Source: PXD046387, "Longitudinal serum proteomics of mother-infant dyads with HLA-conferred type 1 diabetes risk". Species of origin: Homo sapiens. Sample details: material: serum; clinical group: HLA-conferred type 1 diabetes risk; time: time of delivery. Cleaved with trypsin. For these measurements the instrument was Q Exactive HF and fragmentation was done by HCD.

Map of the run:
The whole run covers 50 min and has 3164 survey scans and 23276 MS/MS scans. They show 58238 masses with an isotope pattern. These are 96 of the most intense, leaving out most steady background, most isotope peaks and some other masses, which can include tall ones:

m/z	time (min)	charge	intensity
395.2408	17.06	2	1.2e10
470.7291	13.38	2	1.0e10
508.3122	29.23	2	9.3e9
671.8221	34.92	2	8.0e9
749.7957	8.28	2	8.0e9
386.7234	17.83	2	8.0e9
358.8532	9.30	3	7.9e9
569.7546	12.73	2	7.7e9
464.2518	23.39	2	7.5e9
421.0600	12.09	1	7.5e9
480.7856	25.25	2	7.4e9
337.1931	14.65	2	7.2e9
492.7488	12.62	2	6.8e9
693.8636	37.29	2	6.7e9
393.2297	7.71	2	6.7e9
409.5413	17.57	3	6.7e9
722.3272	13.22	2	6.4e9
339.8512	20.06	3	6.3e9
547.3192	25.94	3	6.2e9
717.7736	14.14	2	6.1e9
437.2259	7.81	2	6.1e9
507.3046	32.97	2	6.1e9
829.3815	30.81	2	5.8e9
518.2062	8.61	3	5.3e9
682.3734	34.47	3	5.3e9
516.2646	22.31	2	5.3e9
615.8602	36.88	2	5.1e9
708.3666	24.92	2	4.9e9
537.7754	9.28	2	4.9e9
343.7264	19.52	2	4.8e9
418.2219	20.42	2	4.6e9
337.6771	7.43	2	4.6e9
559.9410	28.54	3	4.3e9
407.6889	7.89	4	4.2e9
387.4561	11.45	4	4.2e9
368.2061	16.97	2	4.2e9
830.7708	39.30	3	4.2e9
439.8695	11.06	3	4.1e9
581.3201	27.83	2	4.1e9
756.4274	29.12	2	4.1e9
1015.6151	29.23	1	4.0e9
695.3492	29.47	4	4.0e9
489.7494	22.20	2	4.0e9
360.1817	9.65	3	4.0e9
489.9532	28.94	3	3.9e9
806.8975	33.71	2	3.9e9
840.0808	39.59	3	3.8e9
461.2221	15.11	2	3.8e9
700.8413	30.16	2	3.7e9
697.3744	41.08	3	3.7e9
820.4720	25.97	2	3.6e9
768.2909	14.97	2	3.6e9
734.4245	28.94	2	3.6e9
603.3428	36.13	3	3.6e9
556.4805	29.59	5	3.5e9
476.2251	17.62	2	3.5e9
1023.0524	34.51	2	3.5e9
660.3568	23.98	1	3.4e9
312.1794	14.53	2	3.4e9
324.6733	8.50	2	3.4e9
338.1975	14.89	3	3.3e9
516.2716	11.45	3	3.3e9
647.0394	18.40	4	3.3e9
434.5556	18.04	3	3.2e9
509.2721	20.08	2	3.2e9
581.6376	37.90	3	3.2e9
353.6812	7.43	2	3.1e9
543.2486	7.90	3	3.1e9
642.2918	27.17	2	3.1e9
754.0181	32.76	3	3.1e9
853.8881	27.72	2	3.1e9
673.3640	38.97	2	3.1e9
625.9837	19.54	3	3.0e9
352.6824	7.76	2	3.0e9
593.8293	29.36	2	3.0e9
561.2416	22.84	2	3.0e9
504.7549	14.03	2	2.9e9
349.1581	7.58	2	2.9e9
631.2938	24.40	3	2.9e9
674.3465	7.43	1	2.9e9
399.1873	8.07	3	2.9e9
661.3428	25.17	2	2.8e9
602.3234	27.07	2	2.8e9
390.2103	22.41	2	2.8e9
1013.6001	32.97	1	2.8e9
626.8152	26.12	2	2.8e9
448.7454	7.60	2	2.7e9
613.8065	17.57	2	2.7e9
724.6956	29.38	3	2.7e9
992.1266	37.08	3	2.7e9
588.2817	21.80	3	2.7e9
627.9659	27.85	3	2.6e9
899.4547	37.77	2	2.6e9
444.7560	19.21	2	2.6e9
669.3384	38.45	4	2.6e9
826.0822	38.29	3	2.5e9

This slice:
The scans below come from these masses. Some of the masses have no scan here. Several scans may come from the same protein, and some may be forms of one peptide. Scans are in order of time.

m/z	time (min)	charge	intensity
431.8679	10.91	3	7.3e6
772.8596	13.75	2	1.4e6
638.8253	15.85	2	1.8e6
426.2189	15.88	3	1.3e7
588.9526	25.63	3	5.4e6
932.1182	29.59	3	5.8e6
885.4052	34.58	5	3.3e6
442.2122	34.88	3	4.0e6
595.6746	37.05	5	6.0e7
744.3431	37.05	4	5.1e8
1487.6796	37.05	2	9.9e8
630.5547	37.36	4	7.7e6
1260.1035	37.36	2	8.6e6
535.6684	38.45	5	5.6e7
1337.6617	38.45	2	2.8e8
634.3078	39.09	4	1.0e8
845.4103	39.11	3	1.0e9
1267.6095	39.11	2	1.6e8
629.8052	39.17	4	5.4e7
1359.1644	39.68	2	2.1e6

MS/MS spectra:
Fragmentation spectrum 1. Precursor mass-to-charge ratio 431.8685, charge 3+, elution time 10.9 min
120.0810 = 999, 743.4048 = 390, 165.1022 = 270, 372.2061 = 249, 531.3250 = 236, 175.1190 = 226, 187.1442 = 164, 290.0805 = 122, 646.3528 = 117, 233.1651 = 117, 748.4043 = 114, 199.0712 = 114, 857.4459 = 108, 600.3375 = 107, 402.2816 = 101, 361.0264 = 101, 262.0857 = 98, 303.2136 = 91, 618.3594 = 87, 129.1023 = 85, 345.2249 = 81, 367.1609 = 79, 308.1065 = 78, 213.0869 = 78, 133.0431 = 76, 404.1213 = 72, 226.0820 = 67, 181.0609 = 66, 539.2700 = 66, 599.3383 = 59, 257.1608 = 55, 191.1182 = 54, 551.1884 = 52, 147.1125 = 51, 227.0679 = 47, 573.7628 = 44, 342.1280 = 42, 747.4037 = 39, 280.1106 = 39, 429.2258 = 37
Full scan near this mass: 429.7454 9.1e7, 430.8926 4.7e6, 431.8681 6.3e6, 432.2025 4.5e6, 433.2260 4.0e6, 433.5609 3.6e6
Fragment ions: 175.1190: y1; 303.2136: y2; 402.2816: y3; 531.3250: y4; 646.3528: y5; 743.4048: y6; 372.2061: y6 2+; 857.4459: y7; 429.2258: y7 2+; 573.7628: y9 2+; 308.1065: b2; 551.1884: b4; 257.1608: y4-H2O 2+; 280.1106: a2; 213.0869: internal-PD; 262.0857: internal-C[Carbamidomethyl]E-CO; 290.0805: internal-C[Carbamidomethyl]E; 342.1280: internal-PDE; 404.1213: internal-C[Carbamidomethyl]EN; 120.0810: imm(F); 133.0431: imm(C(cam))
Matches:
1. FC[Carbamidomethyl]ENPDEVKR (99%)
Source protein: Coagulation factor V (F5, P12259)

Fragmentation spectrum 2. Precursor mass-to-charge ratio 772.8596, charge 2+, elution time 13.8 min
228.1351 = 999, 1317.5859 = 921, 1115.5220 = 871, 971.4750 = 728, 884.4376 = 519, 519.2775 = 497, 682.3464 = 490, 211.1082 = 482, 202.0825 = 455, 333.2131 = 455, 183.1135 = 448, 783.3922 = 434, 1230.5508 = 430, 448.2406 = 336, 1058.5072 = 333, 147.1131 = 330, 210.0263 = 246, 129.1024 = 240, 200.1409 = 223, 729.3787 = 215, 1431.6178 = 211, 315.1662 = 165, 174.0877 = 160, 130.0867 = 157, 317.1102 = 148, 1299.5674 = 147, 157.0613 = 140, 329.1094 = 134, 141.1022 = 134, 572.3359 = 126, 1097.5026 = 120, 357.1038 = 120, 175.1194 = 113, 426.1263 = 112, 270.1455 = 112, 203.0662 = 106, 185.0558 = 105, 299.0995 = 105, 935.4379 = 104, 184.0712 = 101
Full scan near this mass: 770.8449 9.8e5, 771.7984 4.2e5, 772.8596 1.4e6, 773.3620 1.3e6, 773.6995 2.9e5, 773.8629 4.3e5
Fragment ions: none
Matches: unknown

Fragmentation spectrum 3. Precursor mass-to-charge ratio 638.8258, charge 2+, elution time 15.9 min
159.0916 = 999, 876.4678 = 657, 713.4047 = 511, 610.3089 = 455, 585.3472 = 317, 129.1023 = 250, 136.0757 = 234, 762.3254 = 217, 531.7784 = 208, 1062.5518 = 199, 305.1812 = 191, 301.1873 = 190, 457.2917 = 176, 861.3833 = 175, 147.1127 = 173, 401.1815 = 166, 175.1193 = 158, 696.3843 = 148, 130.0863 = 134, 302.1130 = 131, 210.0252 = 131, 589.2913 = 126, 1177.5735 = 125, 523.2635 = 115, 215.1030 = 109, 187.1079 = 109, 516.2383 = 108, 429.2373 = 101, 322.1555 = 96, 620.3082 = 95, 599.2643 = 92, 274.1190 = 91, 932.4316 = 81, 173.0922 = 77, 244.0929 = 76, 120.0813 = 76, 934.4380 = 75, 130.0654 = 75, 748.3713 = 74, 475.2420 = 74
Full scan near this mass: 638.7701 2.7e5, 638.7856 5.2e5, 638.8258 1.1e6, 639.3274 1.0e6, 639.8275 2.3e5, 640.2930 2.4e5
Fragment ions: 147.1127: y1; 301.1873: y3; 457.2917: y4; 585.3472: y5; 713.4047: y6; 876.4678: y7; 1062.5518: y8; 531.7784: y8 2+; 1177.5735: y9; 589.2913: y9 2+; 215.1030: b2; 401.1815: b3; 129.1023: y1-H2O; 130.0863: y1-NH3; 696.3843: y6-NH3; 523.2635: y8-NH3 2+; 187.1079: a2; 274.1190: internal-DW-CO; 302.1130: internal-DW; 136.0757: imm(Y); 159.0916: imm(W)
Matches:
1. VDWYQQRPGK (99%)
Source protein: Immunoglobulin lambda variable 9-49 (IGLV9-49, A0A0B4J1Y8)

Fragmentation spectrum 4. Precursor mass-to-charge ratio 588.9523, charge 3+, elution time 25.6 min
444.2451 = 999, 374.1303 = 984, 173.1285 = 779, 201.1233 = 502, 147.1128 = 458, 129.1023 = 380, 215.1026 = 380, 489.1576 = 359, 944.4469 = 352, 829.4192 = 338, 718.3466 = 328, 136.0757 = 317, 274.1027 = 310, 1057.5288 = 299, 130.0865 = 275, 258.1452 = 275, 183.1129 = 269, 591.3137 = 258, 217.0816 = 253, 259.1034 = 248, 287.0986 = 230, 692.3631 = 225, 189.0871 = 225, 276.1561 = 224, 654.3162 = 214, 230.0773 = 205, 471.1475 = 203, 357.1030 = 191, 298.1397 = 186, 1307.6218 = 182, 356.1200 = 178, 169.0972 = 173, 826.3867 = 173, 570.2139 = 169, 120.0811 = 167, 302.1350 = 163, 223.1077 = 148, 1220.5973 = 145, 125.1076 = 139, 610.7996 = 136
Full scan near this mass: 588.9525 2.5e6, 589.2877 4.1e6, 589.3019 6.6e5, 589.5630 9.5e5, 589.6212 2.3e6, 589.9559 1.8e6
Fragment ions: 147.1128: y1; 276.1561: y2; 444.2451: y4; 591.3137: y5; 692.3631: y6; 829.4192: y7; 944.4469: y8; 1057.5288: y9; 1220.5973: y10; 610.7996: y10 2+; 1307.6218: y11; 654.3162: y11 2+; 718.3466: y13 2+; 826.3867: y15 2+; 201.1233: b2; 129.1023: y1-H2O; 130.0865: y1-NH3; 258.1452: y2-H2O; 183.1129: b2-H2O; 173.1285: a2; 169.0972: internal-PA; 189.0871: internal-SE-CO; 217.0816: internal-SE; 274.1027: internal-SEG; 298.1397: internal-PAE; 120.0811: imm(F); 136.0757: imm(Y)
Matches:
1. LSEGASYLDHTFPAEK (99%)
Source protein: Coagulation factor V (F5, P12259)

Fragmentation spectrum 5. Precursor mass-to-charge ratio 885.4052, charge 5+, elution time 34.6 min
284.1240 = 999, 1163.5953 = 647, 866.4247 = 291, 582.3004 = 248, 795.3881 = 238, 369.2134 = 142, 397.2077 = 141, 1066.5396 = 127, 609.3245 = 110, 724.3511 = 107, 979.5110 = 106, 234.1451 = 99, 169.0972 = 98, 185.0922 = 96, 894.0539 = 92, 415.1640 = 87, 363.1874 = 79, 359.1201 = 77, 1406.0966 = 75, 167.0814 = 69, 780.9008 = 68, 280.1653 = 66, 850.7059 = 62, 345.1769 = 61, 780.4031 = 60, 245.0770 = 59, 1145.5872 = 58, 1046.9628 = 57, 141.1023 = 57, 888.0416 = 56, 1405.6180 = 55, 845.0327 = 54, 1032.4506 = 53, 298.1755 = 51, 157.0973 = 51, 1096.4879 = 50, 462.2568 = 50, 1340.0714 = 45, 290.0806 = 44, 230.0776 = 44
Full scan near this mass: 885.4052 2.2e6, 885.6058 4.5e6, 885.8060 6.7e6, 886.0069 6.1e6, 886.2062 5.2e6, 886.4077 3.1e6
Fragment ions: 234.1451: y2; 363.1874: y3; 462.2568: y4; 609.3245: y5; 724.3511: y6; 795.3881: y7; 866.4247: y8; 979.5110: y9; 1066.5396: y10; 1163.5953: y11; 582.3004: y11 2+; 780.4031: y15 2+; 290.0806: b2; 345.1769: y3-H2O; 1145.5872: y11-H2O; 141.1023: internal-PA-CO; 157.0973: internal-PS-CO; 167.0814: internal-PS-H2O; 169.0972: internal-PA; 185.0922: internal-PS; 230.0776: internal-ND; 245.0770: internal-DE; 280.1653: internal-LPS-H2O; 284.1240: internal-PAD; 298.1755: internal-LPS; 359.1201: internal-END; 369.2134: internal-PSLA; 397.2077: internal-PADL; 415.1640: internal-MPAD; 780.9008: y15 2+ 13C
Matches:
1. EC[Carbamidomethyl]C[Carbamidomethyl]EK[Hex]PLLEKSHC[Carbamidomethyl]IAEVENDEMPADLPSLAADFVESK (20%)
2. EC[Carbamidomethyl]C[Carbamidomethyl]EKPLLEK[Hex]SHC[Carbamidomethyl]IAEVENDEMPADLPSLAADFVESK (15%)
3. none of these (65%)
Source protein: Albumin (ALB, P02768), if the peptide is right

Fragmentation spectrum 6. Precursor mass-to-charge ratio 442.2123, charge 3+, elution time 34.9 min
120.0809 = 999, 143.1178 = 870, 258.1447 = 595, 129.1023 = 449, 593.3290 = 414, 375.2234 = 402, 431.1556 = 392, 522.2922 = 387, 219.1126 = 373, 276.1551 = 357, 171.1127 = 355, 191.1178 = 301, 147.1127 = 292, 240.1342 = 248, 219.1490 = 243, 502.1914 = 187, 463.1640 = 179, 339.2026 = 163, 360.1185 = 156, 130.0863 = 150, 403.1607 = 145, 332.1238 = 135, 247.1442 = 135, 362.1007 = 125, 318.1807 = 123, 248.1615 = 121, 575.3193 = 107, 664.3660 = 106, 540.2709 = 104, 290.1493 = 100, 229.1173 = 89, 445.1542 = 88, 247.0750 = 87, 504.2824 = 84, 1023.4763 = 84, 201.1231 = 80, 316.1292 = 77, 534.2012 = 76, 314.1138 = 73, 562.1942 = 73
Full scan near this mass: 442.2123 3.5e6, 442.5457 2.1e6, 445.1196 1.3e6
Fragment ions: 147.1127: y1; 276.1551: y2; 375.2234: y3; 522.2922: y4; 593.3290: y5; 664.3660: y6; 1023.4763: y9; 171.1127: b2; 129.1023: y1-H2O; 130.0863: y1-NH3; 258.1447: y2-H2O; 504.2824: y4-H2O; 575.3193: y5-H2O; 143.1178: a2; 191.1178: internal-FA-CO; 201.1231: internal-VE-CO; 219.1126: internal-FA; 219.1490: internal-FV-CO; 229.1173: internal-VE; 247.1442: internal-FV; 290.1493: internal-FAA; 318.1807: internal-AFV; 360.1185: internal-D[Dehydrated]DF; 431.1556: internal-D[Dehydrated]DFA; 120.0809: imm(F)
Matches:
1. AVMD[Dehydrated]DFAAFVEK (45%)
2. AVMDD[Dehydrated]FAAFVEK (45%)
Source protein: Albumin (ALB, P02768)

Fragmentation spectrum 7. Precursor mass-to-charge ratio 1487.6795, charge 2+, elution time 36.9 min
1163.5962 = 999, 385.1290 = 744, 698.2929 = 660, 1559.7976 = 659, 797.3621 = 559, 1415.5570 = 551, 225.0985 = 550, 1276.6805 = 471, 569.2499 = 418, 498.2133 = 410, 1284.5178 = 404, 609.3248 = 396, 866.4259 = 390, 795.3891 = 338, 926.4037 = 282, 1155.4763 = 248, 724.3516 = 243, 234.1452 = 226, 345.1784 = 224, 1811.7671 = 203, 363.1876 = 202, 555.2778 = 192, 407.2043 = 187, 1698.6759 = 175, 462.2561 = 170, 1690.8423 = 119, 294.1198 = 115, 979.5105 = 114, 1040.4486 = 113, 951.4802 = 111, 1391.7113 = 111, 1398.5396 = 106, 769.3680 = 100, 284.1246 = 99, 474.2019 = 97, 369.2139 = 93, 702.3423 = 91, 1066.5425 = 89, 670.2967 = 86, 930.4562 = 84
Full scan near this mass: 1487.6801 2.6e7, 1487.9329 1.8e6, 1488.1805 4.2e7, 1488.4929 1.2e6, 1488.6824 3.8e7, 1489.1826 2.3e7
Fragment ions: 234.1452: y2; 363.1876: y3; 462.2561: y4; 609.3248: y5; 724.3516: y6; 795.3891: y7; 866.4259: y8; 979.5105: y9; 1066.5425: y10; 1163.5962: y11; 1276.6805: y12; 1391.7113: y13; 1559.7976: y15; 1690.8423: y16; 225.0985: b2; 385.1290: b3; 498.2133: b4; 569.2499: b5; 698.2929: b6; 797.3621: b7; 926.4037: b8; 1040.4486: b9; 1155.4763: b10; 1284.5178: b11; 1415.5570: b12; 1698.6759: b15; 1811.7671: b16; 345.1784: y3-H2O; 1398.5396: b12-NH3; 670.2967: a6; 769.3680: a7; 284.1246: internal-PAD; 369.2139: internal-PSLA; 474.2019: internal-C[Carbamidomethyl]IAE; 555.2778: internal-PSLAAD
Matches:
1. SHC[Carbamidomethyl]IAEVENDEMPADLPSLAADFVESK (99%)
Source protein: Albumin (ALB, P02768)

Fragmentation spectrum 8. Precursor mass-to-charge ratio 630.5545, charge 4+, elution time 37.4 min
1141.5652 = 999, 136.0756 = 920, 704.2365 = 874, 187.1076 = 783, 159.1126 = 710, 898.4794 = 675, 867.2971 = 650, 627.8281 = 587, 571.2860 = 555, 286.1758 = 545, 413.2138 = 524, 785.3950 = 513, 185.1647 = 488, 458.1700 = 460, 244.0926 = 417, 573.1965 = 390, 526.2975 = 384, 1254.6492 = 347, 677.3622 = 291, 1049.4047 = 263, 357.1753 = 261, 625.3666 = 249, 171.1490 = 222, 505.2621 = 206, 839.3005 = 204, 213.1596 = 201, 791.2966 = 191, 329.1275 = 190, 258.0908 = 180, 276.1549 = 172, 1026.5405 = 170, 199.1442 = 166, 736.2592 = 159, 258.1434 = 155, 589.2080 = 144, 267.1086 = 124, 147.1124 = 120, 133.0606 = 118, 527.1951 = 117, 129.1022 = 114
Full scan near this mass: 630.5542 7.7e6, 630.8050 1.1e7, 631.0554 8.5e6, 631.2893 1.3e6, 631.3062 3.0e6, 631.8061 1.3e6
Fragment ions: 147.1124: y1; 276.1549: y2; 413.2138: y3; 526.2975: y4; 625.3666: y5; 785.3950: y6; 898.4794: y7; 1026.5405: y8; 1141.5652: y9; 571.2860: y9 2+; 1254.6492: y10; 627.8281: y10 2+; 677.3622: y11 2+; 589.2080: b5; 704.2365: b6; 867.2971: b7; 129.1022: y1-H2O; 258.1434: y2-H2O; 505.2621: y8-NH3 2+; 1049.4047: b9-H2O; 839.3005: a7; 159.1126: internal-SV-CO; 171.1490: internal-VV-CO; 185.1647: internal-VL-CO; 187.1076: internal-SV; 199.1442: internal-VV; 213.1596: internal-VL; 244.0926: internal-N[Deamidated]Q; 258.0908: internal-PC[Carbamidomethyl]; 267.1086: internal-HE; 286.1758: internal-SVV; 329.1275: internal-PC[Carbamidomethyl]A; 357.1753: internal-LN[Deamidated]Q; 458.1700: internal-PC[Carbamidomethyl]AE; 573.1965: internal-PC[Carbamidomethyl]AED; 736.2592: internal-PC[Carbamidomethyl]AEDY; 136.0756: imm(Y)
Matches:
1. MPC[Carbamidomethyl]AEDYLSVVLN[Deamidated]QLC[Carbamidomethyl]VLHEK (95%)
Source protein: Albumin (ALB, P02768)

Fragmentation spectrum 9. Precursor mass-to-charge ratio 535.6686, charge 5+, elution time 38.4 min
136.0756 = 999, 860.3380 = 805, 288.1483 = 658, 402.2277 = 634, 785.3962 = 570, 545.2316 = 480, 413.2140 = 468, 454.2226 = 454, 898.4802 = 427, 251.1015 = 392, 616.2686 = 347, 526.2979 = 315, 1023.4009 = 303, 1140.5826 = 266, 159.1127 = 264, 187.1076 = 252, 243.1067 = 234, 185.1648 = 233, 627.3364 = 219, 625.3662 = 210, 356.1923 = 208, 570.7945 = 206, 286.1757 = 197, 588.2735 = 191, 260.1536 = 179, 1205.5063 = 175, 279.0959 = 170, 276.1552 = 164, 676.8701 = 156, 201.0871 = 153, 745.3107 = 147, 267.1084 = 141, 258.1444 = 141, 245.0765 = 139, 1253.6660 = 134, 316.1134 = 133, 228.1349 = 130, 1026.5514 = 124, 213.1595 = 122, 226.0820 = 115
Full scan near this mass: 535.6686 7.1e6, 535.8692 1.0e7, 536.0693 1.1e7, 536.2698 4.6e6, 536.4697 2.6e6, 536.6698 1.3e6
Compared with scan 8, this peptide measures about 155.12 Da heavier. The peaks in common include scan 8's y2, y3, y4, y5, y6 and y7.
Fragment ions: 276.1552: y2; 413.2140: y3; 526.2979: y4; 625.3662: y5; 785.3962: y6; 898.4802: y7; 1140.5826: y9; 570.7945: y9 2+; 1253.6660: y10; 627.3364: y10 2+; 676.8701: y11 2+; 288.1483: b2; 545.2316: b4; 616.2686: b5; 745.3107: b6; 860.3380: b7; 1023.4009: b8; 258.1444: y2-H2O; 1205.5063: b10-H2O; 260.1536: a2; 588.2735: a5; 159.1127: internal-SV-CO; 185.1648: internal-VL-CO; 187.1076: internal-SV; 201.0871: internal-AE; 213.1595: internal-VL; 228.1349: internal-LN; 243.1067: internal-NQ; 245.0765: internal-ED; 251.1015: internal-DY-CO; 267.1084: internal-HE; 279.0959: internal-DY; 286.1757: internal-SVV; 316.1134: internal-AED; 356.1923: internal-LNQ; 136.0756: imm(Y)
Matches:
1. RMPC[Carbamidomethyl]AEDYLSVVLNQLC[Carbamidomethyl]VLHEK (99%)
Source protein: Albumin (ALB, P02768)

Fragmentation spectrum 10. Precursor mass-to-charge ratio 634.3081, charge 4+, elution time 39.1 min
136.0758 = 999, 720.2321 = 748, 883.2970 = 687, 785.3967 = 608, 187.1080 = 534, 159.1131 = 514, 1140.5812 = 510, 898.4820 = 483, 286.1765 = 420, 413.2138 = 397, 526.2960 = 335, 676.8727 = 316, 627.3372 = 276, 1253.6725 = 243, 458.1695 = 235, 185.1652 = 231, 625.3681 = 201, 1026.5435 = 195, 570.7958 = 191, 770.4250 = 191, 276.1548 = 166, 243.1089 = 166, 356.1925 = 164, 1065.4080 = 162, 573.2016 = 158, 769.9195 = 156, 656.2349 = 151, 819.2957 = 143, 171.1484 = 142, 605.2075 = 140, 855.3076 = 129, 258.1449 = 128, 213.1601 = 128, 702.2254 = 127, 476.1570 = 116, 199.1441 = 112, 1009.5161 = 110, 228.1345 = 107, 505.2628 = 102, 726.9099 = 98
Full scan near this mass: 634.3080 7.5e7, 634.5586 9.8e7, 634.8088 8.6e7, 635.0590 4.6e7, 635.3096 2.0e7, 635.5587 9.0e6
Compared with scan 8, the neutral mass is about 15.01 Da heavier. The peaks in common include scan 8's y2, y3, y4, y5, y6, y7 and y8.
Fragment ions: 276.1548: y2; 413.2138: y3; 526.2960: y4; 625.3681: y5; 785.3967: y6; 898.4820: y7; 1026.5435: y8; 1140.5812: y9; 570.7958: y9 2+; 1253.6725: y10; 627.3372: y10 2+; 676.8727: y11 2+; 769.9195: y13 2+; 476.1570: b4; 605.2075: b5; 720.2321: b6; 883.2970: b7; 258.1449: y2-H2O; 1009.5161: y8-NH3; 505.2628: y8-NH3 2+; 656.2349: b6-CH4SO; 702.2254: b6-H2O; 819.2957: b7-CH4SO; 1065.4080: b9-H2O; 159.1131: internal-SV-CO; 171.1484: internal-VV-CO; 185.1652: internal-VL-CO; 187.1080: internal-SV; 199.1441: internal-VV; 213.1601: internal-VL; 228.1345: internal-LN; 243.1089: internal-NQ; 286.1765: internal-SVV; 356.1925: internal-LNQ; 458.1695: internal-PC[Carbamidomethyl]AE; 573.2016: internal-PC[Carbamidomethyl]AED; 136.0758: imm(Y); 770.4250: y13 2+ 13C
Matches:
1. M[Oxidation]PC[Carbamidomethyl]AEDYLSVVLNQLC[Carbamidomethyl]VLHEK (99%)
Source protein: Albumin (ALB, P02768)

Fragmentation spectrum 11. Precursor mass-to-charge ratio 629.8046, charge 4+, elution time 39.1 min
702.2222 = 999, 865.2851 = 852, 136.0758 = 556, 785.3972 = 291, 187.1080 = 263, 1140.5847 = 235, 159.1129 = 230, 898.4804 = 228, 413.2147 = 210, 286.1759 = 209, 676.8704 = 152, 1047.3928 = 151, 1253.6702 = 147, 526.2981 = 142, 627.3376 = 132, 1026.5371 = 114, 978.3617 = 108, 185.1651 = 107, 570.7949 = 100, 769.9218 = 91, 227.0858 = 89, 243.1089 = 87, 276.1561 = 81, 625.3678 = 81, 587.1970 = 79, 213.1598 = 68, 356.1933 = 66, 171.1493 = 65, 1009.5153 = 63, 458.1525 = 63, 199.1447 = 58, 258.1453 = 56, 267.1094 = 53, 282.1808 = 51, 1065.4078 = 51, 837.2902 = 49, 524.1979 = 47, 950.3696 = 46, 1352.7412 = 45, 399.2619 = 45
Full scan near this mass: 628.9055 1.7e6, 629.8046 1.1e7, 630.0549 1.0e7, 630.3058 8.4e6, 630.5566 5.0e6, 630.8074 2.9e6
Fragment ions: 276.1561: y2; 413.2147: y3; 526.2981: y4; 625.3678: y5; 785.3972: y6; 898.4804: y7; 1026.5371: y8; 1140.5847: y9; 570.7949: y9 2+; 1253.6702: y10; 627.3376: y10 2+; 1352.7412: y11; 676.8704: y11 2+; 769.9218: y13 2+; 702.2222: b6; 865.2851: b7; 978.3617: b8; 1065.4078: b9; 258.1453: y2-H2O; 1009.5153: y8-NH3; 227.0858: b2-H2O; 458.1525: b4-H2O; 587.1970: b5-H2O; 1047.3928: b9-H2O; 837.2902: a7; 950.3696: a8; 159.1129: internal-SV-CO; 171.1493: internal-VV-CO; 185.1651: internal-VL-CO; 187.1080: internal-SV; 199.1447: internal-VV; 213.1598: internal-VL; 243.1089: internal-NQ; 267.1094: internal-HE; 286.1759: internal-SVV; 356.1933: internal-LNQ; 399.2619: internal-LSVV; 136.0758: imm(Y)
Matches:
1. M[Oxidation]PC[Carbamidomethyl]AED[Dehydrated]YLSVVLNQLC[Carbamidomethyl]VLHEK (40%)
2. M[Oxidation]PC[Carbamidomethyl]AE[Dehydrated]DYLSVVLNQLC[Carbamidomethyl]VLHEK (30%)
3. none of these (30%)
Source protein: Albumin (ALB, P02768), if the peptide is right

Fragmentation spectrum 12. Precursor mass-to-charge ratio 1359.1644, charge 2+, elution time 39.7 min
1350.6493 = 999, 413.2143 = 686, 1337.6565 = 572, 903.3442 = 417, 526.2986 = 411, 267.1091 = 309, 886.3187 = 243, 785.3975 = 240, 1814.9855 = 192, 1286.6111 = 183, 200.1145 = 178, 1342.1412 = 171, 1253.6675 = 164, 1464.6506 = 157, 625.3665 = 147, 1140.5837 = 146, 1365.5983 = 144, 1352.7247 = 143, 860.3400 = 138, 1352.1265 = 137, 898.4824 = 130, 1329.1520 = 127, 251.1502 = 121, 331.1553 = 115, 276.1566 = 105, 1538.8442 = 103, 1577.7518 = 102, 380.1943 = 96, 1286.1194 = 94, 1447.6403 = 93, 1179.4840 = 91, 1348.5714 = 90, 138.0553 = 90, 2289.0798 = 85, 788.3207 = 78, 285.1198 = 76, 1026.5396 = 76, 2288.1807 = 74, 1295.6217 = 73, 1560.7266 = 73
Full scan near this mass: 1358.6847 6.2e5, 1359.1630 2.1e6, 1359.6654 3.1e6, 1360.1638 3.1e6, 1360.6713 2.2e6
Compared with scan 9, the neutral mass is about 43.01 Da heavier. Shared peaks include that scan's y2, y3, y4, y5, y6, y7, y9 and y10. Moved by the same mass: scan 9's b2 to 331.1553, b6 to 788.3207, b7 to 903.3442.
Fragment ions: 276.1566: y2; 413.2143: y3; 526.2986: y4; 625.3665: y5; 785.3975: y6; 898.4824: y7; 1026.5396: y8; 1140.5837: y9; 1253.6675: y10; 1352.7247: y11; 1538.8442: y13; 1814.9855: y15; 200.1145: b1; 331.1553: b2; 788.3207: b6; 903.3442: b7; 1179.4840: b9; 1365.5983: b11; 1464.6506: b12; 1577.7518: b13; 1286.1194: b21 2+; 886.3187: b7-NH3; 1348.5714: b11-NH3; 1447.6403: b12-NH3; 1560.7266: b13-NH3; 1350.6493: p-NH3 2+; 251.1502: internal-LH; 267.1091: internal-HE; 380.1943: internal-LHE; 1286.6111: b21 2+ 13C
Matches:
1. [Carbamyl]-RMPC[Carbamidomethyl]AEDYLSVVLNQLC[Carbamidomethyl]VLHEK (90%)
Source protein: Albumin (ALB, P02768)

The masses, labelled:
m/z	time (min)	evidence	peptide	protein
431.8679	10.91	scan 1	FC[Carbamidomethyl]ENPDEVKR	F5
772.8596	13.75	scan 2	not assigned	-
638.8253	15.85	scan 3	VDWYQQRPGK	IGLV9-49
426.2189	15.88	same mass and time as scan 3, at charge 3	VDWYQQRPGK	IGLV9-49
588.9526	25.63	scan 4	LSEGASYLDHTFPAEK	F5
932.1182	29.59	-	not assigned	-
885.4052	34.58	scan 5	EC[Carbamidomethyl]C[Carbamidomethyl]EK[Hex]PLLEKSHC[Carbamidomethyl]IAEVENDEMPADLPSLAADFVESK (only a guess)	ALB, if the peptide is right
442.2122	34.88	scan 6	AVMD[Dehydrated]DFAAFVEK (site uncertain)	ALB
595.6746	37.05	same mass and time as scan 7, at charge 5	SHC[Carbamidomethyl]IAEVENDEMPADLPSLAADFVESK	ALB
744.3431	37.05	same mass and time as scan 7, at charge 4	SHC[Carbamidomethyl]IAEVENDEMPADLPSLAADFVESK	ALB
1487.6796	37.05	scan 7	SHC[Carbamidomethyl]IAEVENDEMPADLPSLAADFVESK	ALB
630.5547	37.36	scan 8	MPC[Carbamidomethyl]AEDYLSVVLN[Deamidated]QLC[Carbamidomethyl]VLHEK	ALB
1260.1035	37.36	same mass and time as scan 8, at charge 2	MPC[Carbamidomethyl]AEDYLSVVLN[Deamidated]QLC[Carbamidomethyl]VLHEK	ALB
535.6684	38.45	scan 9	RMPC[Carbamidomethyl]AEDYLSVVLNQLC[Carbamidomethyl]VLHEK	ALB
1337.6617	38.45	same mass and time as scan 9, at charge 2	RMPC[Carbamidomethyl]AEDYLSVVLNQLC[Carbamidomethyl]VLHEK	ALB
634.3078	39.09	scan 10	M[Oxidation]PC[Carbamidomethyl]AEDYLSVVLNQLC[Carbamidomethyl]VLHEK	ALB
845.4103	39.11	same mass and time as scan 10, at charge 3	M[Oxidation]PC[Carbamidomethyl]AEDYLSVVLNQLC[Carbamidomethyl]VLHEK	ALB
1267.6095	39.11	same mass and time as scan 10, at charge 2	M[Oxidation]PC[Carbamidomethyl]AEDYLSVVLNQLC[Carbamidomethyl]VLHEK	ALB
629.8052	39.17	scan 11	M[Oxidation]PC[Carbamidomethyl]AED[Dehydrated]YLSVVLNQLC[Carbamidomethyl]VLHEK (only a guess)	ALB, if the peptide is right
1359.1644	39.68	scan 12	[Carbamyl]-RMPC[Carbamidomethyl]AEDYLSVVLNQLC[Carbamidomethyl]VLHEK	ALB

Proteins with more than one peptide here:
- Scans 1 and 4: 2 peptides of Coagulation factor V (F5, P12259). These scans cover residues 122-137 and 566-575 of its 2224 residues.
- Scans 6, 7, 8, 9, 10 and 12: 4 peptides of Albumin (ALB, P02768). These scans cover residues 311-337, 469-490 and 570-581 of its 609 residues. Scans 5 and 11 may belong here too.